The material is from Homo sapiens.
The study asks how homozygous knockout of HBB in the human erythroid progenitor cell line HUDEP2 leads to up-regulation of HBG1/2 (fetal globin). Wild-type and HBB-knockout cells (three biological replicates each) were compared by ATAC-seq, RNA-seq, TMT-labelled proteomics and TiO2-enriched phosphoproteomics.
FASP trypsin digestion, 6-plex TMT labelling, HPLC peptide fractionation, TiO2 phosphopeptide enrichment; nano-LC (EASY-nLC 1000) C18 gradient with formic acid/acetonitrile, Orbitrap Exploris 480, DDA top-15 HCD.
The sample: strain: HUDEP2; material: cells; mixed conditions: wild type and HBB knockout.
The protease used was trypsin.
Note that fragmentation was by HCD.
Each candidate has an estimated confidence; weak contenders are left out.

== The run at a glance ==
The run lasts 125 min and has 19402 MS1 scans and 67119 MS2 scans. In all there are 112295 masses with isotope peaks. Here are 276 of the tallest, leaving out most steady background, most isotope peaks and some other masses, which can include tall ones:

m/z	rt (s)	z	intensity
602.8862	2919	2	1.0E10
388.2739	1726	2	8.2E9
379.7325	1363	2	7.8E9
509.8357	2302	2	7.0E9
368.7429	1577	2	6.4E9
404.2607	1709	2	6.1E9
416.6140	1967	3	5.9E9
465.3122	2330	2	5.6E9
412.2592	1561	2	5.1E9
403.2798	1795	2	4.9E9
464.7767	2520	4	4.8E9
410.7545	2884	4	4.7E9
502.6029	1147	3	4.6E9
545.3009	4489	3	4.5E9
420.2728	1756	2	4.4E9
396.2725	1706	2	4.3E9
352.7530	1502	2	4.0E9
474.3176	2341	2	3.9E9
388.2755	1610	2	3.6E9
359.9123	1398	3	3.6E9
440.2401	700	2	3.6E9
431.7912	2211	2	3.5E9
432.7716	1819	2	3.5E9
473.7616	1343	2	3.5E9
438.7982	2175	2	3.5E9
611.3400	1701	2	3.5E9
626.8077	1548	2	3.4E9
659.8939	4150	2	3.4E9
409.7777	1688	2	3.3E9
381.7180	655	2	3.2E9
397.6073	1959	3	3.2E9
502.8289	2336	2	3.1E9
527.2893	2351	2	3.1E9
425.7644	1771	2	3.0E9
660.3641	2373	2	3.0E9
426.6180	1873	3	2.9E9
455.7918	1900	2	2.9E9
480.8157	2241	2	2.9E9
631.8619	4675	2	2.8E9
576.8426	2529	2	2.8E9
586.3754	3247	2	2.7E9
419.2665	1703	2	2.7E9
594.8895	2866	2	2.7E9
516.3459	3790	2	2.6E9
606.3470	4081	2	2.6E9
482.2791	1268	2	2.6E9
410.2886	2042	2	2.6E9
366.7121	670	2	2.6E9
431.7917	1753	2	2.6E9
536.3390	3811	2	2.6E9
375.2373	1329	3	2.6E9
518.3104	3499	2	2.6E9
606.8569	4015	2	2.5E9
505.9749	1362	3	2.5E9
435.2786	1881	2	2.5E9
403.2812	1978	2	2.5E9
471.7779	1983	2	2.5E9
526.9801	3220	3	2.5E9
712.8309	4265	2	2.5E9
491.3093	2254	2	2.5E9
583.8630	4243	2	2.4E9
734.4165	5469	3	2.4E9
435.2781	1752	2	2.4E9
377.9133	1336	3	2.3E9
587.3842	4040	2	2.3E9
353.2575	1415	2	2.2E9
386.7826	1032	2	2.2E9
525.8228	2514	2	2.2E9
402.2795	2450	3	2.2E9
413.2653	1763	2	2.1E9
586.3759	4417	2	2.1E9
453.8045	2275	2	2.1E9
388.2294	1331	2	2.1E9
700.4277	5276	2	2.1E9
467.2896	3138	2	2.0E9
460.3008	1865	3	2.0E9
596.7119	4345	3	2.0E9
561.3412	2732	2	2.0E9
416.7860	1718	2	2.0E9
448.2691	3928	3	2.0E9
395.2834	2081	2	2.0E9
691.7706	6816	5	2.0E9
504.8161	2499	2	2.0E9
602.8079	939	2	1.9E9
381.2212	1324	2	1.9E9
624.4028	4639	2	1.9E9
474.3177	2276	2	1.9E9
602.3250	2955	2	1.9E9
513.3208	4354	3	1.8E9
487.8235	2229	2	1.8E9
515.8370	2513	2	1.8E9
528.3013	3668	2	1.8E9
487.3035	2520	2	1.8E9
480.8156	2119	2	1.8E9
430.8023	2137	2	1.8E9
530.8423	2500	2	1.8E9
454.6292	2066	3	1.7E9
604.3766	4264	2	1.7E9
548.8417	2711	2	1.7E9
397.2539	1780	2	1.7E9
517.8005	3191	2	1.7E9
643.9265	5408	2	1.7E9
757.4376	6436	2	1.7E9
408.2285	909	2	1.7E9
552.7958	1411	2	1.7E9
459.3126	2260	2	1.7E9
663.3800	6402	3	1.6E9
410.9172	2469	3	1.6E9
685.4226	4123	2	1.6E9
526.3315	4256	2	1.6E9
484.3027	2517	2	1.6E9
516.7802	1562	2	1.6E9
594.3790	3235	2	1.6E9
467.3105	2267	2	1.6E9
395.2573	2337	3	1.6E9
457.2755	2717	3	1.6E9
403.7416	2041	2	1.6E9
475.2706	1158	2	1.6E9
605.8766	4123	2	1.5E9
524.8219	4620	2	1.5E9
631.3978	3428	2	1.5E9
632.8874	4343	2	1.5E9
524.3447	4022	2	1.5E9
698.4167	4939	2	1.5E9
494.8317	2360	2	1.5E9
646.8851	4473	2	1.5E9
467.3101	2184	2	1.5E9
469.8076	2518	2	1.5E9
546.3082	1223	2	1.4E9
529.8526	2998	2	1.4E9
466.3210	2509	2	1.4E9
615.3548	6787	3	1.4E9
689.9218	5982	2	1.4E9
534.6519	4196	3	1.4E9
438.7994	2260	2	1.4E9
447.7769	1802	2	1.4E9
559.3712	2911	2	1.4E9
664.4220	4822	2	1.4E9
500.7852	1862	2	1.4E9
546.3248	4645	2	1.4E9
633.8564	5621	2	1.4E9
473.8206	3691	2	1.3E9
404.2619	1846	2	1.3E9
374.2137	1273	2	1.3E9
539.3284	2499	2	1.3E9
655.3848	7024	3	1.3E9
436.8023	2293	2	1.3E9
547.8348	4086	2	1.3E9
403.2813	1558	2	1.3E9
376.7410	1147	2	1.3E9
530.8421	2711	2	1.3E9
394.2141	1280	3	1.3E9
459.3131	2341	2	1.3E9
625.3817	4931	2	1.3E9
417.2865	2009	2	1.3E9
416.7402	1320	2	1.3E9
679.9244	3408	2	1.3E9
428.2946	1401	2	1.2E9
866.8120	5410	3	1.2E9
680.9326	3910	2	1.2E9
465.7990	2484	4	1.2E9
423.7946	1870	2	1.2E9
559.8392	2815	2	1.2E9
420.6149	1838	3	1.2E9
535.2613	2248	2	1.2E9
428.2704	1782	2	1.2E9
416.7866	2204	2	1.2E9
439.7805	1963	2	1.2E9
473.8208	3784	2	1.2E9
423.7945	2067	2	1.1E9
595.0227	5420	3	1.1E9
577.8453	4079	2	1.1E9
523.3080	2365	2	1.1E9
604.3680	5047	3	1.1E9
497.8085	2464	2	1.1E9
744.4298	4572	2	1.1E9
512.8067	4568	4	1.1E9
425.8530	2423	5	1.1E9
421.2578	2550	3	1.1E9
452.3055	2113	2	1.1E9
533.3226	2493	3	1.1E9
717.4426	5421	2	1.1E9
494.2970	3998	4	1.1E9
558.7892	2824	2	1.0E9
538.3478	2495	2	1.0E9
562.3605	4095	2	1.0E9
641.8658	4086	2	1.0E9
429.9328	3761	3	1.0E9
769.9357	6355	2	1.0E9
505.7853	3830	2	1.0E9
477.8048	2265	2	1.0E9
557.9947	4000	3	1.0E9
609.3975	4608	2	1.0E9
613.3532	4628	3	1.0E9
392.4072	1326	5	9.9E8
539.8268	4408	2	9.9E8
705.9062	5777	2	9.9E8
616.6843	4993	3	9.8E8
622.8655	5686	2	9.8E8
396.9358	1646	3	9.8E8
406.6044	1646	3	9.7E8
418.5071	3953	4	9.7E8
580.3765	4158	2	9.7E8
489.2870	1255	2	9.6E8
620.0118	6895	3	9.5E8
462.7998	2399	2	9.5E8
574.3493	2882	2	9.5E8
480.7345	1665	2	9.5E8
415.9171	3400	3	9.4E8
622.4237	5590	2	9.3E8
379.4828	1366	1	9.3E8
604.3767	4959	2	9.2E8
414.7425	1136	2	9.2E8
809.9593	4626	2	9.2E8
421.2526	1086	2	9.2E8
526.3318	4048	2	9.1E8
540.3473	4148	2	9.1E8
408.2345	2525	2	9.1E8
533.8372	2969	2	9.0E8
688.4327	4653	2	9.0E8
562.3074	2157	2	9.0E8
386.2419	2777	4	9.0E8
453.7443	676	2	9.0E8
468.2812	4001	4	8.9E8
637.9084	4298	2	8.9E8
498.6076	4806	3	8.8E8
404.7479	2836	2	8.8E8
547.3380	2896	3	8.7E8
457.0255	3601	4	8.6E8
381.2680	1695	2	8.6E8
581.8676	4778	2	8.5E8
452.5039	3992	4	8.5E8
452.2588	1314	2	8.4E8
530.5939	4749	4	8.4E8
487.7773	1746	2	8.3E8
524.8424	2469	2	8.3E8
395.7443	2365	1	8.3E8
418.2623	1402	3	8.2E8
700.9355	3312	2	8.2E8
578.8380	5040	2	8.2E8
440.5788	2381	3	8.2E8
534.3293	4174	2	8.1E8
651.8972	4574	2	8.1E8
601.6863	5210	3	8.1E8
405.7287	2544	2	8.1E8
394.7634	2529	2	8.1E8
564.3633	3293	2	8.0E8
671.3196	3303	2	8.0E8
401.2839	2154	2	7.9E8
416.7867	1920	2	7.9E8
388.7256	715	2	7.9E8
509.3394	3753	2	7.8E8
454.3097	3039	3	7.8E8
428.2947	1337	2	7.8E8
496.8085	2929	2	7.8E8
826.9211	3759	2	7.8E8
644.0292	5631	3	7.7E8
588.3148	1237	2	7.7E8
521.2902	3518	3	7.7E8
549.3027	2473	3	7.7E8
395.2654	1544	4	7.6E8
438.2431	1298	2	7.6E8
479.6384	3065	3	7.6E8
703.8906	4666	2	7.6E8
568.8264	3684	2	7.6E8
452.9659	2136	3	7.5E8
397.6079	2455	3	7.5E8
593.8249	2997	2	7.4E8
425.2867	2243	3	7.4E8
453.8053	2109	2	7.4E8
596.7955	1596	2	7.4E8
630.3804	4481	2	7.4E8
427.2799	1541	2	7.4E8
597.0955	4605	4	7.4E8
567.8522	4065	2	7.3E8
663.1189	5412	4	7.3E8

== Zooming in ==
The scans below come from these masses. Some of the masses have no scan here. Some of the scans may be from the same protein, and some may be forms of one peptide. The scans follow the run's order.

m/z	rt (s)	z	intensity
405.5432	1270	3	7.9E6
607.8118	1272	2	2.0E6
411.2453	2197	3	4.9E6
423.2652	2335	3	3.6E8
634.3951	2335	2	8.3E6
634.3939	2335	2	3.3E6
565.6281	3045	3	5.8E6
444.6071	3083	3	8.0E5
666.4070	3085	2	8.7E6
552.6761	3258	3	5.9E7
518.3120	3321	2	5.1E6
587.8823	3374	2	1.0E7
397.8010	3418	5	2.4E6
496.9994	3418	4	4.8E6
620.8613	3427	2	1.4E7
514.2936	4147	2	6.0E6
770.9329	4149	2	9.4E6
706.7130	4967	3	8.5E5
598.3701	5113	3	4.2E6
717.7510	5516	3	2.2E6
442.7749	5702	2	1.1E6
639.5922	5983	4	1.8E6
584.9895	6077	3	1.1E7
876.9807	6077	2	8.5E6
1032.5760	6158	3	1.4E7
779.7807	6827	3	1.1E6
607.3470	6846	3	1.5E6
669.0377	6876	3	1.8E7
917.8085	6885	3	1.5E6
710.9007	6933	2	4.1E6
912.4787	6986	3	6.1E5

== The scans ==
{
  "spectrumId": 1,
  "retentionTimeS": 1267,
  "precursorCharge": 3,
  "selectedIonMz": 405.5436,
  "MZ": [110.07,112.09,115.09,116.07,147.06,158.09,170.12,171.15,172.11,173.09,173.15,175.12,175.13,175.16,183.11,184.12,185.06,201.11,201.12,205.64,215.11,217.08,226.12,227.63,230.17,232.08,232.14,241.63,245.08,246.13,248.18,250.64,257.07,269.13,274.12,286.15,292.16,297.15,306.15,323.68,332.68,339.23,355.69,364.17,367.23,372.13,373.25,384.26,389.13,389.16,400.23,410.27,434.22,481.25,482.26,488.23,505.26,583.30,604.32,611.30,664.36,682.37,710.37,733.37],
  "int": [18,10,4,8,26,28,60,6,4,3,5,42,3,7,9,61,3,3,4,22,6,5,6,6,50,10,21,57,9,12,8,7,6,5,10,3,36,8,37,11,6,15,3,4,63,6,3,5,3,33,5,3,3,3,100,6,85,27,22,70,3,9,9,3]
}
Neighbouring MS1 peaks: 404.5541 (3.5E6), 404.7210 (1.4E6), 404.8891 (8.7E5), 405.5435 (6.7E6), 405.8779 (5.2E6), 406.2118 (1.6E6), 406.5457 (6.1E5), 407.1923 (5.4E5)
Peptide call: [+229.1629]-HDEVVC[+71.0371]GR
Chance of being right: 90%
Peaks accounted for:
  110.07 H immonium
  112.09 R-NH3 immonium
  158.09 y1-NH3+
  175.12 y1+
  184.12 b1++
  215.11 y2-NH3+
  217.08 int. DE-CO
  230.17 whole tag
  232.08 int. C[+71.0371]G
  232.14 y2+
  241.63 b2++
  245.08 int. DE
  246.13 int. VC[+71.0371]-CO
  274.12 int. VC[+71.0371]
  297.15 b3-H2O++
  306.15 b3++
  339.23 a1+
  355.69 b4++
  367.23 b1+
  389.16 y3-NH3+
  482.26 b2+
  488.23 y4-NH3+
  505.26 y4+
  583.30 a3+
  604.32 y5+
  611.30 b3+
  682.37 a4+
  710.37 b4+
  733.37 y6+

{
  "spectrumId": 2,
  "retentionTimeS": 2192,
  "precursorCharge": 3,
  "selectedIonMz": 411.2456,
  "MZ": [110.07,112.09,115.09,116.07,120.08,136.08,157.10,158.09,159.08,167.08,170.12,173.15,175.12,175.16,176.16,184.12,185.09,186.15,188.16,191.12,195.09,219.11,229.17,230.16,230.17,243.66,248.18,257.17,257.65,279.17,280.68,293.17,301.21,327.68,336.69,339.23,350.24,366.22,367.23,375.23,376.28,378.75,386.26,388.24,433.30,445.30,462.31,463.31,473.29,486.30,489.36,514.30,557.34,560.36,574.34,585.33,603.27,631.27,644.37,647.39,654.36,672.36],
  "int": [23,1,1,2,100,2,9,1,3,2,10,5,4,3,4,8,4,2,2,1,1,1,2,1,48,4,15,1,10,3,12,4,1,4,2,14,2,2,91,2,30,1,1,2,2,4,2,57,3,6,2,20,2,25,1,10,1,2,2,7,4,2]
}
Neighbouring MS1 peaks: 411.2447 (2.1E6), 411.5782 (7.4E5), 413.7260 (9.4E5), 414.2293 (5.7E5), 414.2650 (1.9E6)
Peptide call: [TMT6plex]-HFASPSK[TMT6plex]
Chance of being right: 99%
Peaks accounted for:
  110.07 H immonium
  120.08 F immonium
  157.10 int. SP-CO
  159.08 int. AS
  167.08 int. SP-H2O
  184.12 b1++
  185.09 int. SP
  191.12 int. FA-CO
  219.11 int. FA
  230.17 whole tag
  257.65 b2++
  280.68 y3++
  293.17 b3++
  327.68 b4-H2O++
  336.69 b4++
  339.23 a1+
  367.23 b1+
  376.28 y1+
  445.30 y2-H2O+
  463.31 y2+
  486.30 a2+
  514.30 b2+
  557.34 a3+
  560.36 y3+
  585.33 b3+
  644.37 a4+
  647.39 y4+
  654.36 b4-H2O+
  672.36 b4+

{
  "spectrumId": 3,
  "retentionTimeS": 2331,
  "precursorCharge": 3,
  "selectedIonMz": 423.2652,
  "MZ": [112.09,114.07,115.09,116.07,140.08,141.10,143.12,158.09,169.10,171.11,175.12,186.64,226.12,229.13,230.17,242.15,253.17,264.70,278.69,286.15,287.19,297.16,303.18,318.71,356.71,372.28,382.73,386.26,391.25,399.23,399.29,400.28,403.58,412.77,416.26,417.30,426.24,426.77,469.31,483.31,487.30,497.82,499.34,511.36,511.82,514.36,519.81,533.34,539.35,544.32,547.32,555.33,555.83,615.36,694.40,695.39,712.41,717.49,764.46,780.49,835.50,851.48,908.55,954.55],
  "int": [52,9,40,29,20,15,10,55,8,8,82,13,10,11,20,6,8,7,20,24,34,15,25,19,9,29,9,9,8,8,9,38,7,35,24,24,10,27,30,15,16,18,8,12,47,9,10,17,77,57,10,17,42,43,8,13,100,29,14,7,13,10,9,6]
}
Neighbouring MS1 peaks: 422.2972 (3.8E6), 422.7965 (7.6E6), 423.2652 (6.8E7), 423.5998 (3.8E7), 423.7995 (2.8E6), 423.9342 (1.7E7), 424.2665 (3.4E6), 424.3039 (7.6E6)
Peptide call: [TMT6plex]-GIRPAGALGAR
Chance of being right: 99%
Peaks accounted for:
  112.09 R-NH3 immonium
  141.10 int. PA-CO
  143.12 int. LG-CO
  158.09 y1-NH3+
  169.10 int. PA
  171.11 int. LG
  175.12 y1+
  226.12 int. PAG
  229.13 y2-NH3+
  230.17 whole tag
  242.15 int. GAL
  278.69 b3++
  286.15 y3-NH3+
  287.19 b1+
  297.16 int. PAGA
  303.18 y3+
  318.71 b4-NH3++
  356.71 y8++
  372.28 a2+
  382.73 b6-NH3++
  391.25 b6++
  399.23 y4-NH3+
  400.28 b2+
  416.26 y4+
  426.24 y9-NH3++
  426.77 b7++
  483.31 b8++
  487.30 y5+
  511.82 b9++
  539.35 b3-NH3+
  544.32 y6+
  615.36 y7+
  712.41 y8+
  764.46 b6-NH3+
  835.50 b7-NH3+
  851.48 y9-NH3+

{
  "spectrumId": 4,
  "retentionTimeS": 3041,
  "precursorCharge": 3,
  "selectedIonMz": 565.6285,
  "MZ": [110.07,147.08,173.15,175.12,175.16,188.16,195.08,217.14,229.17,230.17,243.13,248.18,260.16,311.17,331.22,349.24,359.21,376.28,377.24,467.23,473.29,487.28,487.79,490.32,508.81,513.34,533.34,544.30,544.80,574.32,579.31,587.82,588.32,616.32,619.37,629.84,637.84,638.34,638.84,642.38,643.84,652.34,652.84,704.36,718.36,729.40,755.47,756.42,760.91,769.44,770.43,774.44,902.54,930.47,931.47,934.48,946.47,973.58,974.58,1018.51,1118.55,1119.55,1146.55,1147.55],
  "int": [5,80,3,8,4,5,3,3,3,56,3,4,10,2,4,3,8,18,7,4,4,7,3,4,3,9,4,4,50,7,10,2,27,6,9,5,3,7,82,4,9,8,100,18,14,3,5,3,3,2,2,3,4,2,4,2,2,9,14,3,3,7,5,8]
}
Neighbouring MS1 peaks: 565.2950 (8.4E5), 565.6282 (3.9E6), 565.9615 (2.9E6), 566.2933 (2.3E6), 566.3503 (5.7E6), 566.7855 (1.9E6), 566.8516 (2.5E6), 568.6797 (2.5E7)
Peptide call: [TMT6plex]-EQEK[TMT6plex]DSEMLQ
Chance of being right: 99%
Peaks accounted for:
  147.08 y1+
  230.17 whole tag
  243.13 y2-NH3+
  260.16 y2+
  331.22 a1+
  359.21 b1+
  473.29 int. K[TMT6plex]D
  544.80 b5++
  579.31 b6-H2O++
  588.32 b6++
  616.32 b3+
  643.84 b7-H2O++
  652.84 b7++
  718.36 b8++
  973.58 b4+

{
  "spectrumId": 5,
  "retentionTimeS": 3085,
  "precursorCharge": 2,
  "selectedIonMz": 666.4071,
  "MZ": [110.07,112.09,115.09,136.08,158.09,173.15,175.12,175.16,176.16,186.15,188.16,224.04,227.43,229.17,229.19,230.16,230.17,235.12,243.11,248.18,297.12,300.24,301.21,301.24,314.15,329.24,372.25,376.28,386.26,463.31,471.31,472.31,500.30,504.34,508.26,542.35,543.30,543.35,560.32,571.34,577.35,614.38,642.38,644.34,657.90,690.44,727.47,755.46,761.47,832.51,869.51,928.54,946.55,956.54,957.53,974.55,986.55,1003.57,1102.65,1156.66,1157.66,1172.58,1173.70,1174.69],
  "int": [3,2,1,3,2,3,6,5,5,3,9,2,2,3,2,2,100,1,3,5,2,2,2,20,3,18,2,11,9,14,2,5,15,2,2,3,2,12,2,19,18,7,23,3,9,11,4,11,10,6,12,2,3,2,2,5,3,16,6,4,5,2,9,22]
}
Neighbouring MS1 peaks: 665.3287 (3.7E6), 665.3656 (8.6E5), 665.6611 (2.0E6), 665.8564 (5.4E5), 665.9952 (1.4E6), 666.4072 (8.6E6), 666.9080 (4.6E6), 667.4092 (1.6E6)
Peptide call: [TMT6plex]-VGNAALNSK[TMT6plex]
Chance of being right: 99%
Peaks accounted for:
  230.17 whole tag
  243.11 int. GNA
  301.24 a1+
  314.15 int. GNAA
  329.24 b1+
  376.28 y1+
  386.26 b2+
  463.31 y2+
  472.31 a3+
  500.30 b3+
  543.35 a4+
  560.32 y3-NH3+
  571.34 b4+
  577.35 y3+
  614.38 a5+
  642.38 b5+
  657.90 prec-NH3++
  690.44 y4+
  727.47 a6+
  755.46 b6+
  761.47 y5+
  832.51 y6+
  869.51 b7+
  928.54 y7-H2O+
  946.55 y7+
  956.54 b8+
  986.55 y8-NH3+
  1003.57 y8+

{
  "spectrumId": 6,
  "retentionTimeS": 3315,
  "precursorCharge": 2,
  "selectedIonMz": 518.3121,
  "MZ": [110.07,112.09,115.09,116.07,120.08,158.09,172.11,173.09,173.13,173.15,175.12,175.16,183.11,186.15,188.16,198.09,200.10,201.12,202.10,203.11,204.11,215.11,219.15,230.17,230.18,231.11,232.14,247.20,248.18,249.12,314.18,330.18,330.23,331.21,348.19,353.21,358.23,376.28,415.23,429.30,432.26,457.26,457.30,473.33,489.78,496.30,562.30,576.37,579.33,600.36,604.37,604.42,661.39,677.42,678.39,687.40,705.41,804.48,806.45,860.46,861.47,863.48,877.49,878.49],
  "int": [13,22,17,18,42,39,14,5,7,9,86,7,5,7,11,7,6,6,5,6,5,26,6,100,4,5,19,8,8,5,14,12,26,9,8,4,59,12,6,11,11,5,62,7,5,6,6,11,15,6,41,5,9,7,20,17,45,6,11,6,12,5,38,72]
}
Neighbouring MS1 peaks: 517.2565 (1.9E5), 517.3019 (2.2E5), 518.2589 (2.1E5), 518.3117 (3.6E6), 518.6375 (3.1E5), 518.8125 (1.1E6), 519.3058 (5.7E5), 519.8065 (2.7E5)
Peptide call: [TMT6plex]-QVFTVGR
Chance of being right: 99%
Peaks accounted for:
  112.09 R-NH3 immonium
  120.08 F immonium
  158.09 y1-NH3+
  173.13 int. TV-CO
  175.12 y1+
  183.11 int. TV-H2O
  201.12 int. TV
  215.11 y2-NH3+
  230.17 whole tag
  231.11 int. FT-H2O
  232.14 y2+
  249.12 int. FT
  314.18 y3-NH3+
  330.18 int. VFT-H2O
  330.23 a1+
  331.21 y3+
  348.19 int. VFT
  358.23 b1+
  415.23 y4-NH3+
  429.30 a2+
  432.26 y4+
  457.30 b2+
  562.30 y5-NH3+
  576.37 a3+
  579.33 y5+
  604.37 b3+
  677.42 a4+
  678.39 y6+
  687.40 b4-H2O+
  705.41 b4+
  804.48 b5+

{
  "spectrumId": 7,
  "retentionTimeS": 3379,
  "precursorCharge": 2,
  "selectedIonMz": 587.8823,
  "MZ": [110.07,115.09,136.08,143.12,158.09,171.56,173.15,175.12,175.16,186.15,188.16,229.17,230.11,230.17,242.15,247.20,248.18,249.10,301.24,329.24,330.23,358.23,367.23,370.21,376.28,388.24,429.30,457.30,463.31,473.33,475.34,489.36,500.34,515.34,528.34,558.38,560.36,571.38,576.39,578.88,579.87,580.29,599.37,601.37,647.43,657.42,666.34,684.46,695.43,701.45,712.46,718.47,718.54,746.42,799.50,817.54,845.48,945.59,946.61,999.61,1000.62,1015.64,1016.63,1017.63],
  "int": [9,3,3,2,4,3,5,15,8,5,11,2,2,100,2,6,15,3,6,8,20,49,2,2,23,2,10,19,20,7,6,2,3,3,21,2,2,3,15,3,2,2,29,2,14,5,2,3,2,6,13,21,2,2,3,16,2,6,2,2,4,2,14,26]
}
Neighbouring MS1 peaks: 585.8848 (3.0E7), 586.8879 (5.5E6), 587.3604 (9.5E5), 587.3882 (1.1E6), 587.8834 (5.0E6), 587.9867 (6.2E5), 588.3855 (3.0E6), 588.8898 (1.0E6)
Peptide call: [TMT6plex]-QVAALSK[TMT6plex]
Chance of being right: 99%
Peaks accounted for:
  230.17 whole tag
  242.15 int. VAA
  330.23 a1+
  358.23 b1+
  376.28 y1+
  429.30 a2+
  457.30 b2+
  463.31 y2+
  500.34 a3+
  528.34 b3+
  558.38 y3-H2O+
  571.38 a4+
  576.39 y3+
  578.88 prec-H2O++
  599.37 b4+
  647.43 y4+
  684.46 a5+
  695.43 b5-NH3+
  712.46 b5+
  718.47 y5+
  799.50 b6+
  817.54 y6+

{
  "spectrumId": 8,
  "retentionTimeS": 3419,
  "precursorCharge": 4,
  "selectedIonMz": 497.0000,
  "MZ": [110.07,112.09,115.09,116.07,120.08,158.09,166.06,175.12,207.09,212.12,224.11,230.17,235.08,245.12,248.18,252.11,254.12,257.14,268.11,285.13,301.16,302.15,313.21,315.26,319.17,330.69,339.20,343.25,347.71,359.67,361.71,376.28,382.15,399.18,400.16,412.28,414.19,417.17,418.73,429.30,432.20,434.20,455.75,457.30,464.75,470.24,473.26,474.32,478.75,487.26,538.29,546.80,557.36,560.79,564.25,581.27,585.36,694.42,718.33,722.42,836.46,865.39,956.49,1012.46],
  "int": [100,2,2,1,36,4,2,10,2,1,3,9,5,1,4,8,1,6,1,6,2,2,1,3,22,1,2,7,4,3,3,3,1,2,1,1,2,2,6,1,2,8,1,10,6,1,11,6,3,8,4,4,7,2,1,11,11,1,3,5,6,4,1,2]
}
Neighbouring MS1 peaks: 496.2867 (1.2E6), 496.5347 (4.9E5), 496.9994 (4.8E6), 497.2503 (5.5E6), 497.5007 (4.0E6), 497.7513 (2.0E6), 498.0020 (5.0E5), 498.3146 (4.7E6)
Peptide call: [TMT6plex]-LNQHNHFFHFDGSR
Chance of being right: 99%
Peaks accounted for:
  110.07 H immonium
  112.09 R-NH3 immonium
  120.08 F immonium
  158.09 y1-NH3+
  175.12 y1+
  224.11 int. HN-CO
  230.17 whole tag
  245.12 y2-NH3+
  252.11 int. HN
  257.14 int. HF-CO
  285.13 int. HF
  301.16 y3-H2O+
  302.15 y3-NH3+
  315.26 a1+
  319.17 y3+
  343.25 b1+
  359.67 y6++
  361.71 b4++
  399.18 int. NHF
  400.16 int. HFD
  417.17 y4-NH3+
  418.73 b5++
  429.30 a2+
  432.20 int. HFF
  434.20 y4+
  457.30 b2+
  478.75 b6-NH3++
  487.26 b6++
  557.36 a3+
  560.79 b7++
  564.25 y5-NH3+
  581.27 y5+
  585.36 b3+
  694.42 a4+
  718.33 y6+
  722.42 b4+
  836.46 b5+
  865.39 y7+
  956.49 b6-NH3+
  1012.46 y8+

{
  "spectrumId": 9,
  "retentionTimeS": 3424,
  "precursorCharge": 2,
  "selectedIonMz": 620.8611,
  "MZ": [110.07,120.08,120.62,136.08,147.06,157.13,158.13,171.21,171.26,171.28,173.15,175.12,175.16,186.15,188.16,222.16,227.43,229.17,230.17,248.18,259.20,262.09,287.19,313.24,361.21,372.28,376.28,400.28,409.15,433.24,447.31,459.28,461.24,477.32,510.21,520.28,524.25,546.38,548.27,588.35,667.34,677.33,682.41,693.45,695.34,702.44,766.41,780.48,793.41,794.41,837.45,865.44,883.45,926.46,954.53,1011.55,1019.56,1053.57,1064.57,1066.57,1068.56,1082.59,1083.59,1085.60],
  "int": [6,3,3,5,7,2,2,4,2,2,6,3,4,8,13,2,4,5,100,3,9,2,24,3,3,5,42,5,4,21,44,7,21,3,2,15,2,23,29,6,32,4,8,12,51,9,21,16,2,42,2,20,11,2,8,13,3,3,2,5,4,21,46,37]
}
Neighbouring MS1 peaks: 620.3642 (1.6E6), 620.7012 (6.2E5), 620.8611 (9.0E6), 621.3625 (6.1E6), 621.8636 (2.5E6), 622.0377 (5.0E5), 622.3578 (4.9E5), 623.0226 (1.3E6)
Peptide call: [+229.1629]-GC[+71.0371]SFVAK[+229.1629]
Chance of being right: 90%
Peaks accounted for:
  120.08 F immonium
  230.17 whole tag
  259.20 a1+
  262.09 int. C[+71.0371]S
  287.19 b1+
  376.28 y1+
  409.15 int. C[+71.0371]SF
  433.24 a2+
  447.31 y2+
  461.24 b2+
  520.28 a3+
  546.38 y3+
  548.27 b3+
  667.34 a4+
  677.33 b4-H2O+
  693.45 y4+
  695.34 b4+
  766.41 a5+
  780.48 y5+
  794.41 b5+
  837.45 a6+
  865.44 b6+
  954.53 y6+

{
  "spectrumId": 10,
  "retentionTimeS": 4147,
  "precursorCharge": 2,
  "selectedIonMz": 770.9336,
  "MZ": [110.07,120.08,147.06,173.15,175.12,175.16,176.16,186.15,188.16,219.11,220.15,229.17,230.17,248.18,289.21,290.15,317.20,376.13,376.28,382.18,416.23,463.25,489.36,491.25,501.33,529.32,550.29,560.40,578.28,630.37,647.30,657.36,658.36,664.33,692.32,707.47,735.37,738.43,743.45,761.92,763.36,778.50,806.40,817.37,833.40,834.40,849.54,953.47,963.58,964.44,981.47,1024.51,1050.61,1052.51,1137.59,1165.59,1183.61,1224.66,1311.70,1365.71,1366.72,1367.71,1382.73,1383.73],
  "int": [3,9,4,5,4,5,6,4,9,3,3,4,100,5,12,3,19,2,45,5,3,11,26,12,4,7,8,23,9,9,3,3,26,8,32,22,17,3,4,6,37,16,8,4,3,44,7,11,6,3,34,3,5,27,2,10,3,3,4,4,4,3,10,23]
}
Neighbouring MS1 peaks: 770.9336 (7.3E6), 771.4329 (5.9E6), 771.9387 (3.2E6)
Peptide call: [+229.1629]-SC[+71.0371]SNAAFALK[+229.1629]
Chance of being right: 90%
Peaks accounted for:
  120.08 F immonium
  219.11 int. AF
  230.17 whole tag
  289.21 a1+
  290.15 int. AAF
  317.20 b1+
  376.13 int. C[+71.0371]SN
  376.28 y1+
  463.25 a2+
  489.36 y2+
  491.25 b2+
  550.29 a3+
  560.40 y3+
  578.28 b3+
  664.33 a4+
  692.32 b4+
  707.47 y4+
  735.37 a5+
  761.92 prec-H2O++
  763.36 b5+
  778.50 y5+
  806.40 a6+
  817.37 b6-NH3+
  834.40 b6+
  849.54 y6+
  953.47 a7+
  963.58 y7+
  964.44 b7-NH3+
  981.47 b7+
  1024.51 a8+
  1050.61 y8+
  1052.51 b8+
  1137.59 a9+
  1165.59 b9+
  1224.66 y9+

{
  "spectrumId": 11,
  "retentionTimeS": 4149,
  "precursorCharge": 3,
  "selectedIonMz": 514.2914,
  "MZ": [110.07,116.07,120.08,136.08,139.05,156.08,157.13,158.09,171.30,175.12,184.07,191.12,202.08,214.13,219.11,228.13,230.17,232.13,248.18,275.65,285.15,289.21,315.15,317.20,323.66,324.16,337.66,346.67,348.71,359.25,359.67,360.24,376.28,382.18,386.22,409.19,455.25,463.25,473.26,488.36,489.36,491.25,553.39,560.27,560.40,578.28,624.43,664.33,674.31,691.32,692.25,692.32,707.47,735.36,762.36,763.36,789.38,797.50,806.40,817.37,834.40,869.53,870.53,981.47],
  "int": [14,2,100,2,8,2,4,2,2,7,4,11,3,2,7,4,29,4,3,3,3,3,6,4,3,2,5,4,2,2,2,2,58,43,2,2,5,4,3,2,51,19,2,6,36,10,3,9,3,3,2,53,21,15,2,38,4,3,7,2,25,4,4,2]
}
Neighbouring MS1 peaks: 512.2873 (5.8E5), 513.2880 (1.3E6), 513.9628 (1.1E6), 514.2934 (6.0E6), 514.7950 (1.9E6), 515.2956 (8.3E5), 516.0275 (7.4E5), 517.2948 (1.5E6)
The same neutral mass as scan 10, in a different charge state and at about the same time. Recurring here: scan 10's b4+, b5+, b6+, b7+, y1+, y2+, y3+ and y4+.
Peptide call: [+229.1629]-SC[+71.0371]SNAAFALK[+229.1629]
Chance of being right: 90%
Peaks accounted for:
  120.08 F immonium
  184.07 int. SN-H2O
  191.12 int. AF-CO
  202.08 int. SN
  219.11 int. AF
  230.17 whole tag
  289.21 a1+
  317.20 b1+
  359.25 y1-NH3+
  376.28 y1+
  463.25 a2+
  489.36 y2+
  491.25 b2+
  560.27 b3-H2O+
  560.40 y3+
  578.28 b3+
  664.33 a4+
  674.31 b4-H2O+
  692.32 b4+
  707.47 y4+
  735.36 a5+
  763.36 b5+
  806.40 a6+
  817.37 b6-NH3+
  834.40 b6+
  981.47 b7+

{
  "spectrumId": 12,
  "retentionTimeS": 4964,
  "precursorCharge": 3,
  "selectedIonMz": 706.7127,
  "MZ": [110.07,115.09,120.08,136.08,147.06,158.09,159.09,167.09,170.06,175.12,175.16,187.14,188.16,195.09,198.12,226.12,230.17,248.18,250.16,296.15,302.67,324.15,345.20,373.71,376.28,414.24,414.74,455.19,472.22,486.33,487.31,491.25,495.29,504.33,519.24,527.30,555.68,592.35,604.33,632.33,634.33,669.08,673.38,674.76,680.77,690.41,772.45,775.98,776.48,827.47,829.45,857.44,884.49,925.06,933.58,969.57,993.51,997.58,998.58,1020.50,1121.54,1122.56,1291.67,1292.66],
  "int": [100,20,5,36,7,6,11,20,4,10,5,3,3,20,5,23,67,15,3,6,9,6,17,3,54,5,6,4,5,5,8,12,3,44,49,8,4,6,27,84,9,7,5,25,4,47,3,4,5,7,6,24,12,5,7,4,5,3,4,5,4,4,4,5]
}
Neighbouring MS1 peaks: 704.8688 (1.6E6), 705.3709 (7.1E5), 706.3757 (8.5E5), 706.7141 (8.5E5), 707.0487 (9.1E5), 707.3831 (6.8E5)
Peptide call: [+229.1629]-N[+0.9840]C[+71.0371]IPQYTLGHWQK[+229.1629]
Chance of being right: 90%
Peaks accounted for:
  110.07 H immonium
  136.08 Y immonium
  159.09 W immonium
  167.09 int. GH-CO
  195.09 int. GH
  198.12 int. PQ-CO
  226.12 int. PQ
  230.17 whole tag
  296.15 int. HW-CO
  324.15 int. HW
  345.20 b1+
  376.28 y1+
  414.24 y4++
  486.33 y2-H2O+
  487.31 y2-NH3+
  491.25 a2+
  504.33 y2+
  519.24 b2+
  604.33 a3+
  632.33 b3+
  690.41 y3+
  827.47 y4+
  829.45 a5+
  857.44 b5+
  884.49 y5+
  997.58 y6+
  998.58 y6+ isotope
  1020.50 b6+
  1121.54 b7+
  1291.67 b9+
  1292.66 b9+ isotope

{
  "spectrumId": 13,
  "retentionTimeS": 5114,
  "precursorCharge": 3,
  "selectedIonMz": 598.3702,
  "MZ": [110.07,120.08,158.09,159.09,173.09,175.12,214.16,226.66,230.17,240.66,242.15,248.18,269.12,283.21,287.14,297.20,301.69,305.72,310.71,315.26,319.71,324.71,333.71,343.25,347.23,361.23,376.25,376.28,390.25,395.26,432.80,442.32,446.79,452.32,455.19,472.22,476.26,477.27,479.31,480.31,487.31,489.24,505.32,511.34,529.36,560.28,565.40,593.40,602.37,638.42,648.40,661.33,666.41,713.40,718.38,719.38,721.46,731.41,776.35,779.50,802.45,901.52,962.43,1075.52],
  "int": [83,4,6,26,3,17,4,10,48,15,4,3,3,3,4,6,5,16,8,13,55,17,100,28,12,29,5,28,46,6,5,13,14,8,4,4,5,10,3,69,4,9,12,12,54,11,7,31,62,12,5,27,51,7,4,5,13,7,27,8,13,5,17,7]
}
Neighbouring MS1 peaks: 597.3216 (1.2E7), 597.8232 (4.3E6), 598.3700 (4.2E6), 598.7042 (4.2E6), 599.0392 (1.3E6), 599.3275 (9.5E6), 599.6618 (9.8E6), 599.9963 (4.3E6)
Peptide call: [TMT6plex]-IVSHLLVAEPEK[TMT6plex]
Chance of being right: 99%
Peaks accounted for:
  110.07 H immonium
  230.17 whole tag
  301.69 y3++
  315.26 a1+
  324.71 b4-H2O++
  333.71 b4++
  343.25 b1+
  376.28 y1+
  390.25 b5++
  442.32 b2+
  446.79 b6++
  487.31 y2-H2O+
  505.32 y2+
  511.34 b3-H2O+
  529.36 b3+
  602.37 y3+
  638.42 a4+
  648.40 b4-H2O+
  666.41 b4+
  713.40 y4-H2O+
  731.41 y4+
  779.50 b5+
  802.45 y5+
  901.52 y6+
Likely also present: [TMT6plex]-IHLQLWDTAGQER, charge 3, m/z 599.33; its peaks: y1+ 175.12, b2+ 480.31, y4+ 489.24, y5+ 560.28, b3+ 593.40, y6+ 661.33, b4+ 721.46, y7+ 776.35, y8+ 962.43, y9+ 1075.52

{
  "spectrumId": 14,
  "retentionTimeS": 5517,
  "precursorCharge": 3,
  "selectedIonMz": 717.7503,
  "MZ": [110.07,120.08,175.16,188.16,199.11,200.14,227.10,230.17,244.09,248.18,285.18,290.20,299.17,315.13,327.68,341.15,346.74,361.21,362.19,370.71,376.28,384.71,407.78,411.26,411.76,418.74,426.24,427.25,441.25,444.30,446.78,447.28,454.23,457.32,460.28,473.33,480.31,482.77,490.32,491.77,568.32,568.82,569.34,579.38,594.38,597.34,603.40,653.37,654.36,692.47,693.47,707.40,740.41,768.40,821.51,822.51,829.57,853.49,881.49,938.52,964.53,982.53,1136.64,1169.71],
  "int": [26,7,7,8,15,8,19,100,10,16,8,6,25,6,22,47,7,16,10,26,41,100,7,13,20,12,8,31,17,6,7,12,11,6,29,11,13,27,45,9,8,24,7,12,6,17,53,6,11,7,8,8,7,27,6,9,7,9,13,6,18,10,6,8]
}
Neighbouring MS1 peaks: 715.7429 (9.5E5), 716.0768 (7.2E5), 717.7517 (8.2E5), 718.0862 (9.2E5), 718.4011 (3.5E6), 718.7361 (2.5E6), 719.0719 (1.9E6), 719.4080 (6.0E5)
Peptide call: [TMT6plex]-MVHGNITPENIILNK[TMT6plex]
Chance of being right: 99%
Peaks accounted for:
  110.07 H immonium
  199.11 int. TP
  227.10 int. PE
  230.17 whole tag
  244.09 int. EN
  299.17 b3++
  327.68 b4++
  341.15 int. PEN
  361.21 b1+
  376.28 y1+
  384.71 b5++
  426.24 int. NITP
  441.25 b6++
  454.23 int. PENI
  460.28 b2+
  482.77 b7-H2O++
  490.32 y2+
  491.77 b7++
  569.34 a3+
  597.34 b3+
  603.40 y3+
  654.36 b4+
  740.41 a5+
  768.40 b5+
  829.57 y5+
  853.49 a6+
  881.49 b6+
  964.53 b7-H2O+
  982.53 b7+
  1169.71 y8+

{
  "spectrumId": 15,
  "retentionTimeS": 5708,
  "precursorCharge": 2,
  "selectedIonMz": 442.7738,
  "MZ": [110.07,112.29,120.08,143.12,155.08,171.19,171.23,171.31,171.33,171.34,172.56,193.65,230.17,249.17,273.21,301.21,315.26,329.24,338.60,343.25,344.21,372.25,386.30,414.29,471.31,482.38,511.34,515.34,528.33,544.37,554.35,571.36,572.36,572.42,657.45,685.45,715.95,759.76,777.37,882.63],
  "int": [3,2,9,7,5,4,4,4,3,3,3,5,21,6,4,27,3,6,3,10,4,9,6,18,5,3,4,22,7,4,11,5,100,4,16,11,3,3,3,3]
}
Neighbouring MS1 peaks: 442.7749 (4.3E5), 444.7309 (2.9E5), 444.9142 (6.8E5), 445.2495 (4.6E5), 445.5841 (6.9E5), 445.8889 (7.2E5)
Peptide call: no peptide assigned

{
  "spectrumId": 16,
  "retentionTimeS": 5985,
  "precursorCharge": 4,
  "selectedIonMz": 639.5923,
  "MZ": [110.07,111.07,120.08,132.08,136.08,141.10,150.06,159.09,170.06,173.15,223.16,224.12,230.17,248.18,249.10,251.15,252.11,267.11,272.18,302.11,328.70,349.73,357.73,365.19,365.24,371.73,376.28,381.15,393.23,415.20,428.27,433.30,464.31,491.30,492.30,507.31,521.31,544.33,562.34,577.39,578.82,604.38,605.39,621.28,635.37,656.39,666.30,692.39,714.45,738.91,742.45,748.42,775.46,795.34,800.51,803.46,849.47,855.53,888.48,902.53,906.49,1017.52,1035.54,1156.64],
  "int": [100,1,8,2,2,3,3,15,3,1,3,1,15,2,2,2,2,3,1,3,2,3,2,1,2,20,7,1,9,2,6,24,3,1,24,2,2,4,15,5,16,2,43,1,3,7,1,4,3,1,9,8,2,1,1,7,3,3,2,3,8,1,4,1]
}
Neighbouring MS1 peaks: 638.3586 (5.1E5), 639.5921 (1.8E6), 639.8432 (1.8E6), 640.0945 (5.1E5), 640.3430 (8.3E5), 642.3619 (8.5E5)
Peptide call: [TMT6plex]-YVIHLWDLNHEGTWEGK[TMT6plex]
Chance of being right: 99%
Peaks accounted for:
  110.07 H immonium
  136.08 Y immonium
  159.09 W immonium
  223.16 int. IH-CO
  224.12 int. NH-CO
  230.17 whole tag
  249.10 int. HE-H2O
  251.15 int. IH
  252.11 int. NH
  267.11 int. HE
  302.11 int. WD
  365.19 int. LNH
  365.24 a1+
  371.73 b4++
  376.28 y1+
  381.15 int. NHE
  393.23 b1+
  415.20 int. LWD
  428.27 b5++
  433.30 y2+
  464.31 a2+
  492.30 b2+
  521.31 b6++
  544.33 y3-H2O+
  562.34 y3+
  577.39 a3+
  578.82 b7++
  605.39 b3+
  635.37 b8++
  692.39 b9++
  714.45 a4+
  742.45 b4+
  748.42 y4+
  849.47 y5+
  855.53 b5+
  888.48 y6-H2O+
  906.49 y6+
  1017.52 y7-H2O+
  1035.54 y7+
  1156.64 b7+

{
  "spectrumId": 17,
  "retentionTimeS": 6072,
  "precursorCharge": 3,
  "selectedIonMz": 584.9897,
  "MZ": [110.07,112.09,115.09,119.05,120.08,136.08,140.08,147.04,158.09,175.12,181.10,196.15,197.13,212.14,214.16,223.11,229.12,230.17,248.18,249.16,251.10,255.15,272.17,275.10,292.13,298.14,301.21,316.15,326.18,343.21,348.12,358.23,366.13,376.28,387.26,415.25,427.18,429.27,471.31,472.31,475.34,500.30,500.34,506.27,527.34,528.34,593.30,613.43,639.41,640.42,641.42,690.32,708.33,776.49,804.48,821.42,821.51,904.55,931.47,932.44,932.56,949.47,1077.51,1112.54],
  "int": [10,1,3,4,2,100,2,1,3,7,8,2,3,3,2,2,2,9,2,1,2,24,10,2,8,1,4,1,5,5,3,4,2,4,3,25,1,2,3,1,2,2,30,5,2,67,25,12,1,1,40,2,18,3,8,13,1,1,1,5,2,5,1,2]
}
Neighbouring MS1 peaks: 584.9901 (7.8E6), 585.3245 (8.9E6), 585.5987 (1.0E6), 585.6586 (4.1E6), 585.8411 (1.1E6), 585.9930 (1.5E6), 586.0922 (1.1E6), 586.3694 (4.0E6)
Peptide call: [TMT6plex]-AGGLIYQLDSYAPR
Chance of being right: 99%
Peaks accounted for:
  112.09 R-NH3 immonium
  136.08 Y immonium
  158.09 y1-NH3+
  175.12 y1+
  223.11 int. SY-CO
  229.12 int. LD
  230.17 whole tag
  251.10 int. SY
  255.15 y2-NH3+
  272.17 y2+
  292.13 int. YQ
  298.14 int. LDS-H2O
  301.21 b1+
  316.15 int. LDS
  326.18 y3-NH3+
  343.21 y3+
  348.12 int. DSY-H2O
  358.23 b2+
  366.13 int. DSY
  387.26 a3+
  415.25 b3+
  500.34 a4+
  506.27 y4+
  528.34 b4+
  593.30 y5+
  613.43 a5+
  641.42 b5+
  690.32 y6-H2O+
  708.33 y6+
  776.49 a6+
  804.48 b6+
  821.42 y7+
  931.47 y8-H2O+
  932.44 y8-NH3+
  949.47 y8+
  1112.54 y9+

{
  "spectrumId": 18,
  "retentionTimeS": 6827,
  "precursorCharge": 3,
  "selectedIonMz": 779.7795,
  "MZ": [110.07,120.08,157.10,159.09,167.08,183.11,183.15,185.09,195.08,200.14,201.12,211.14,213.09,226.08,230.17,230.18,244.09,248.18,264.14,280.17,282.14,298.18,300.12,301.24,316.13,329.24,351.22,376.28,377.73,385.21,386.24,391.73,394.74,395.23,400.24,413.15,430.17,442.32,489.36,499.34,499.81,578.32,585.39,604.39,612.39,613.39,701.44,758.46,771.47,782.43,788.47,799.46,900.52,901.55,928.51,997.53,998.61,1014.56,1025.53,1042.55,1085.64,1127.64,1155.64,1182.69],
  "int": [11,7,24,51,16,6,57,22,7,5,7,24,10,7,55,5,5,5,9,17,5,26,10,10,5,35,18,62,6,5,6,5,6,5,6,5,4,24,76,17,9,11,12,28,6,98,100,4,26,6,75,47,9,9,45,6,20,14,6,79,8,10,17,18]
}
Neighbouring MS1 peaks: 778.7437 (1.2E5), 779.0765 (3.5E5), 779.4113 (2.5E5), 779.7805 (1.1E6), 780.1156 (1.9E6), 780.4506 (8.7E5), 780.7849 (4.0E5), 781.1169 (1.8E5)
Peptide call: [TMT6plex]-VLGNWENLPSPISPDIK[TMT6plex]
Chance of being right: 99%
Peaks accounted for:
  157.10 int. PS-CO
  159.09 W immonium
  167.08 int. PS-H2O
  183.11 int. IS-H2O
  183.15 int. LP-CO
  185.09 int. PS
  201.12 int. IS
  211.14 int. LP
  213.09 int. PD
  226.08 int. EN-H2O
  230.17 whole tag
  244.09 int. EN
  264.14 int. PSP-H2O
  280.17 int. LPS-H2O
  282.14 int. PSP
  298.18 int. LPS
  300.12 int. SPD
  301.24 a1+
  316.13 int. WE
  329.24 b1+
  351.22 y4++
  376.28 y1+
  385.21 int. SPIS
  394.74 y5++
  395.23 int. LPSP
  430.17 int. NWE
  442.32 b2+
  489.36 y2+
  499.34 b3+
  499.81 y7++
  585.39 a4+
  604.39 y3+
  613.39 b4+
  701.44 y4+
  771.47 a5+
  788.47 y5+
  799.46 b5+
  900.52 a6+
  901.55 y6+
  928.51 b6+
  998.61 y7+
  1014.56 a7+
  1025.53 b7-NH3+
  1042.55 b7+
  1085.64 y8+
  1127.64 a8+
  1155.64 b8+
  1182.69 y9+

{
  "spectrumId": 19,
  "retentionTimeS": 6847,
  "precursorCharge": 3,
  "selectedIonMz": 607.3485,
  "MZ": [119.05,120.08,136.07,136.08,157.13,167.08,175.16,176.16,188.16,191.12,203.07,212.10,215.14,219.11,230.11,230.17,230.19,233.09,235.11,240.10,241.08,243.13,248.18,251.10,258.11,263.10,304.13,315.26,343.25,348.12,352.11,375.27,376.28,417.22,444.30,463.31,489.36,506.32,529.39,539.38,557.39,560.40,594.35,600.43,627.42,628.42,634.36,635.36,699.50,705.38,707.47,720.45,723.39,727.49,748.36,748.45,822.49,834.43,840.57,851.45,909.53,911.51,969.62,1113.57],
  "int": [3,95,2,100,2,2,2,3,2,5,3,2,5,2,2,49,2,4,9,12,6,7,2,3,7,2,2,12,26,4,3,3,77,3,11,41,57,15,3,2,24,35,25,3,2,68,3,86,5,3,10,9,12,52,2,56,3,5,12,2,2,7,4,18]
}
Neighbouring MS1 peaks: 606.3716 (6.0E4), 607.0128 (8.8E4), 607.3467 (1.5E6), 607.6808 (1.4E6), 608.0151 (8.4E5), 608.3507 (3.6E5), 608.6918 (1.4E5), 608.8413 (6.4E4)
Peptide call: [TMT6plex]-IYEIYSDFALK[TMT6plex]
Chance of being right: 99%
Peaks accounted for:
  120.08 F immonium
  136.08 Y immonium
  191.12 int. FA-CO
  203.07 int. SD
  215.14 int. EI-CO
  219.11 int. FA
  230.17 whole tag
  233.09 int. YS-H2O
  235.11 int. DF-CO
  243.13 int. EI
  251.10 int. YS
  263.10 int. DF
  315.26 a1+
  343.25 b1+
  376.28 y1+
  489.36 y2+
  506.32 b2+
  560.40 y3+
  635.36 b3+
  707.47 y4+
  720.45 a4+
  748.45 b4+
  822.49 y5+
  909.53 y6+
  911.51 b5+
  1113.57 b7+

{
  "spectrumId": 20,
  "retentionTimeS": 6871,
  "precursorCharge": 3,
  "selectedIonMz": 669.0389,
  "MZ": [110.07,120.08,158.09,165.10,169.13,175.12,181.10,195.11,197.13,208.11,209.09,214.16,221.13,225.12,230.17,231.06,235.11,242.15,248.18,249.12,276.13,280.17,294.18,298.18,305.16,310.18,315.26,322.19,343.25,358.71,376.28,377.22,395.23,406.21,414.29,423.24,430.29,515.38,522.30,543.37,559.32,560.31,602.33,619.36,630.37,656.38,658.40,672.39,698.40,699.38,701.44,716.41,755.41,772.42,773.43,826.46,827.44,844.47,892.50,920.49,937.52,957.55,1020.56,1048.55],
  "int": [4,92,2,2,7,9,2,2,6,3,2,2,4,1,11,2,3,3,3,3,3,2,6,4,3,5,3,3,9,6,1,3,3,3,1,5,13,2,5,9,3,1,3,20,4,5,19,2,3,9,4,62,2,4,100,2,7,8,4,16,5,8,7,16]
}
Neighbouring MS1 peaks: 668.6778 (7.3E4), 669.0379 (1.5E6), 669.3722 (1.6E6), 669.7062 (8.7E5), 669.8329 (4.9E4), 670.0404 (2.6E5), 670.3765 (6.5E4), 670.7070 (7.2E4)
Peptide call: [TMT6plex]-LSLDDFQLQPPVTFR
Chance of being right: 99%
Peaks accounted for:
  120.08 F immonium
  158.09 y1-NH3+
  169.13 int. PV-CO
  175.12 y1+
  195.11 int. PP
  197.13 int. PV
  214.16 int. QL-CO
  221.13 int. TF-CO
  230.17 whole tag
  231.06 int. DD
  242.15 int. QL
  249.12 int. TF
  276.13 int. FQ
  280.17 int. PVT-H2O
  294.18 int. PPV
  298.18 int. PVT
  305.16 y2-NH3+
  310.18 y5++
  315.26 a1+
  322.19 y2+
  343.25 b1+
  358.71 y6++
  395.23 int. PPVT
  406.21 y3-NH3+
  423.24 y3+
  430.29 b2+
  515.38 a3+
  522.30 y4+
  543.37 b3+
  602.33 y5-NH3+
  619.36 y5+
  658.40 b4+
  698.40 y6-H2O+
  699.38 y6-NH3+
  716.41 y6+
  755.41 b5-H2O+
  773.43 b5+
  826.46 y7-H2O+
  827.44 y7-NH3+
  844.47 y7+
  892.50 a6+
  920.49 b6+
  957.55 y8+
  1020.56 a7+
  1048.55 b7+

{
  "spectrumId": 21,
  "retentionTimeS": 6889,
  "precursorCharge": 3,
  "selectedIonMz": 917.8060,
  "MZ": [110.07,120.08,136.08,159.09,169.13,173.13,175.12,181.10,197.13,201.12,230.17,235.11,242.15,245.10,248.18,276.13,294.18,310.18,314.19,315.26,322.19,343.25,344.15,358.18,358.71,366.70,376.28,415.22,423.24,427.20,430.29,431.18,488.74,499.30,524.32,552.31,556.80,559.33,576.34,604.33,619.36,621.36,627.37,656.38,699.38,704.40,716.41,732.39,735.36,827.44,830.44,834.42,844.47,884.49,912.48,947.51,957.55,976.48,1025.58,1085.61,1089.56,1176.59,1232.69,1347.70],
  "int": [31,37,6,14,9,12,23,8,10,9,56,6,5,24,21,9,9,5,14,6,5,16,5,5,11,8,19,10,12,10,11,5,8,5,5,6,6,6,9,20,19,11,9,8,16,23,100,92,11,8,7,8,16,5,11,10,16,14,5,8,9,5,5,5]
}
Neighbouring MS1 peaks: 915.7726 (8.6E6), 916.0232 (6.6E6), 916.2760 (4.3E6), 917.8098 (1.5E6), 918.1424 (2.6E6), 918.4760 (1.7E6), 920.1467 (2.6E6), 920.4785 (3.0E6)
Relative to scan 20, the neutral mass is about 746.30 Da heavier. Recurring here: that scan's y2+, y3+, y5+, y5++, y6+, y6++, y7+ and y8+.
Peptide call: [+229.1629]-LSC[+71.0371]QPM[+15.9949]LSLDDFQLQPPVTFR
Chance of being right: 90%
Peaks accounted for:
  120.08 F immonium
  169.13 int. PV-CO
  173.13 int. LS-CO
  175.12 y1+
  197.13 int. PV
  201.12 int. LS
  230.17 whole tag
  242.15 int. QL
  245.10 int. PM[+15.9949]
  276.13 int. FQ
  294.18 int. PPV
  310.18 y5++
  315.26 a1+
  322.19 y2+
  343.25 b1+
  344.15 int. LDD
  358.18 int. PM[+15.9949]L
  358.71 y6++
  423.24 y3+
  430.29 b2+
  431.18 int. SLDD
  576.34 a3+
  604.33 b3+
  619.36 y5+
  699.38 y6-NH3+
  704.40 a4+
  716.41 y6+
  732.39 b4+
  827.44 y7-NH3+
  844.47 y7+
  912.48 b6-CH4SO+
  957.55 y8+
  976.48 b6+
  1085.61 y9+
  1089.56 b7+
  1176.59 b8+
  1232.69 y10+
  1347.70 y11+

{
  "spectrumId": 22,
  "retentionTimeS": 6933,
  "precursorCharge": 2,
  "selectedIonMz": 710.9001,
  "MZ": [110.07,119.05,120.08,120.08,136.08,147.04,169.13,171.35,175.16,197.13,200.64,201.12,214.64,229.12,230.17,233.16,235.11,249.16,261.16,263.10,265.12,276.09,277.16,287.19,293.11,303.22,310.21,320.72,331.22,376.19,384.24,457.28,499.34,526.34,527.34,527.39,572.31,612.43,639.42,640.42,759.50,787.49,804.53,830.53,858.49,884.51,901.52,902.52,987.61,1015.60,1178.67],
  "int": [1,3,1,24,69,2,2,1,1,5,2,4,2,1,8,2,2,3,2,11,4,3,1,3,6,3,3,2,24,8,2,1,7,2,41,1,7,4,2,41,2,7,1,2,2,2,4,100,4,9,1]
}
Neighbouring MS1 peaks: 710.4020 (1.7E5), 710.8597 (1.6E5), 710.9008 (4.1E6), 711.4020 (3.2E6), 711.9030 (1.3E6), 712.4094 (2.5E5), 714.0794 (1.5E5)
Peptide call: unassigned

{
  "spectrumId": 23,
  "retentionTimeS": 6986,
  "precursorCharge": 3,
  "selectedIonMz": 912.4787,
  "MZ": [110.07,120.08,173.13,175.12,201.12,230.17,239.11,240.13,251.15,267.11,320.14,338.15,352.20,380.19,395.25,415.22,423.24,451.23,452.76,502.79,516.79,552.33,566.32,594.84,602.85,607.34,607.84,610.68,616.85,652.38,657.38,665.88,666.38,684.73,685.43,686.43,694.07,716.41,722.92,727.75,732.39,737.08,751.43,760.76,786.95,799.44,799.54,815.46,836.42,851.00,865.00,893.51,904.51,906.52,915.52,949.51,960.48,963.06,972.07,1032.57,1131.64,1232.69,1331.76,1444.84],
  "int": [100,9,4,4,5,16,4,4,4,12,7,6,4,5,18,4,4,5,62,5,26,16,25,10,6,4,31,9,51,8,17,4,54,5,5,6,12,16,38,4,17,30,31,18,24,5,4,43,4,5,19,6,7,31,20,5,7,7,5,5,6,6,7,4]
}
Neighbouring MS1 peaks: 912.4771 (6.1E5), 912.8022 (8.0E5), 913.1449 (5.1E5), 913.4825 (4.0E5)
Relative to scan 21, this peptide measures about 15.98 Da lighter. Shared peaks include scan 21's b4+, y1+, y3+, y6+ and y10+. Moved by the same mass: scan 21's b6+ to 960.48.
Peptide call: [+229.1629]-LSC[+71.0371]QPMLSLDDFQLQPPVTFR
Chance of being right: 90%
Peaks accounted for:
  120.08 F immonium
  175.12 y1+
  230.17 whole tag
  423.24 y3+
  607.84 y10-H2O++
  616.85 y10++
  716.41 y6+
  732.39 b4+
  960.48 b6+
  1232.69 y10+

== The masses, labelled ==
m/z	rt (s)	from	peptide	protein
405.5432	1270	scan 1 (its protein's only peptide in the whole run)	[+229.1629]-HDEVVC[+71.0371]GR	RIOK3 (rests on one peptide)
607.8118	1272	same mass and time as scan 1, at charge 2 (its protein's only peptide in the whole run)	[+229.1629]-HDEVVC[+71.0371]GR	RIOK3 (rests on one peptide)
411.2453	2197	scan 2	[TMT6plex]-HFASPSK[TMT6plex]	GTF3A
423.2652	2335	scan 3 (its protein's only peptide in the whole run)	[TMT6plex]-GIRPAGALGAR	PPOX (rests on one peptide)
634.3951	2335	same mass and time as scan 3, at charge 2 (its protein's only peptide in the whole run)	[TMT6plex]-GIRPAGALGAR	PPOX (rests on one peptide)
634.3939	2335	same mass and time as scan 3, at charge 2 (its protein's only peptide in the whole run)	[TMT6plex]-GIRPAGALGAR	PPOX (rests on one peptide)
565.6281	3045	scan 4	[TMT6plex]-EQEK[TMT6plex]DSEMLQ	ARID2
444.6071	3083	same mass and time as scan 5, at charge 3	[TMT6plex]-VGNAALNSK[TMT6plex]	ALAS2
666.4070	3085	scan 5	[TMT6plex]-VGNAALNSK[TMT6plex]	ALAS2
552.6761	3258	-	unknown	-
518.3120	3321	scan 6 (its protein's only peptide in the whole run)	[TMT6plex]-QVFTVGR	CCDC82 (rests on one peptide)
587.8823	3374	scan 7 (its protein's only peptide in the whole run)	[TMT6plex]-QVAALSK[TMT6plex]	FAM76B (rests on one peptide)
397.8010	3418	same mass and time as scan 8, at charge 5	[TMT6plex]-LNQHNHFFHFDGSR	AMFR
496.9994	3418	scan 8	[TMT6plex]-LNQHNHFFHFDGSR	AMFR
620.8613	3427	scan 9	[+229.1629]-GC[+71.0371]SFVAK[+229.1629]	GTF3A
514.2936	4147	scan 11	[+229.1629]-SC[+71.0371]SNAAFALK[+229.1629]	ARID2
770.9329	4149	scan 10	[+229.1629]-SC[+71.0371]SNAAFALK[+229.1629]	ARID2
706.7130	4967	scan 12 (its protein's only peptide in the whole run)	[+229.1629]-N[+0.9840]C[+71.0371]IPQYTLGHWQK[+229.1629]	PPOX (rests on one peptide)
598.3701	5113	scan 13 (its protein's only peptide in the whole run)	[TMT6plex]-IVSHLLVAEPEK[TMT6plex]	ESRRG (rests on one peptide)
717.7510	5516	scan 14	[TMT6plex]-MVHGNITPENIILNK[TMT6plex]	SCYL2
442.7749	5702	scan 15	unknown	-
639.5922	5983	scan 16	[TMT6plex]-YVIHLWDLNHEGTWEGK[TMT6plex]	AMFR
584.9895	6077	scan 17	[TMT6plex]-AGGLIYQLDSYAPR	TRAPPC4
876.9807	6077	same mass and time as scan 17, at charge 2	[TMT6plex]-AGGLIYQLDSYAPR	TRAPPC4
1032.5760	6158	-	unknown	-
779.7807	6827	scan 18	[TMT6plex]-VLGNWENLPSPISPDIK[TMT6plex]	SCYL2
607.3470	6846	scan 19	[TMT6plex]-IYEIYSDFALK[TMT6plex]	TRAPPC4
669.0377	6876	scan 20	[TMT6plex]-LSLDDFQLQPPVTFR	NPM3
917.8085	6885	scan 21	[+229.1629]-LSC[+71.0371]QPM[+15.9949]LSLDDFQLQPPVTFR	NPM3
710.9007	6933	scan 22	unknown	-
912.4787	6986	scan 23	[+229.1629]-LSC[+71.0371]QPMLSLDDFQLQPPVTFR	NPM3

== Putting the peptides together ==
- Scans 2 and 9: 2 peptides of Transcription factor IIIA (GTF3A, Q92664). These scans cover residues 172-178 and 194-200 of its 365 residues.
- Scans 3 and 12: 2 peptides of Protoporphyrinogen oxidase (PPOX, P50336). These scans cover residues 60-70 and 417-429 of its 477 residues.
- Scans 4, 10 and 11: 2 peptides of AT-rich interactive domain-containing protein 2 (ARID2, Q68CP9). These scans cover residues 81-90 and 1826-1835 of its 1835 residues.
- Scans 8 and 16: 2 peptides of E3 ubiquitin-protein ligase AMFR (AMFR, Q9UKV5). These scans cover residues 237-253 and 415-428 of its 643 residues.
- Scans 14 and 18: 2 peptides of SCY1-like protein 2 (SCYL2, Q6P3W7). These scans cover residues 129-145 and 174-188 of its 929 residues.
- Scans 17 and 19: 2 peptides of Trafficking protein particle complex subunit 4 (TRAPPC4, Q9Y296). These scans cover residues 12-25 and 173-183 of its 219 residues.
- Scans 20, 21 and 23: 2 peptides of Nucleoplasmin-3 (NPM3, O75607). These scans cover residues 103-123 of its 178 residues.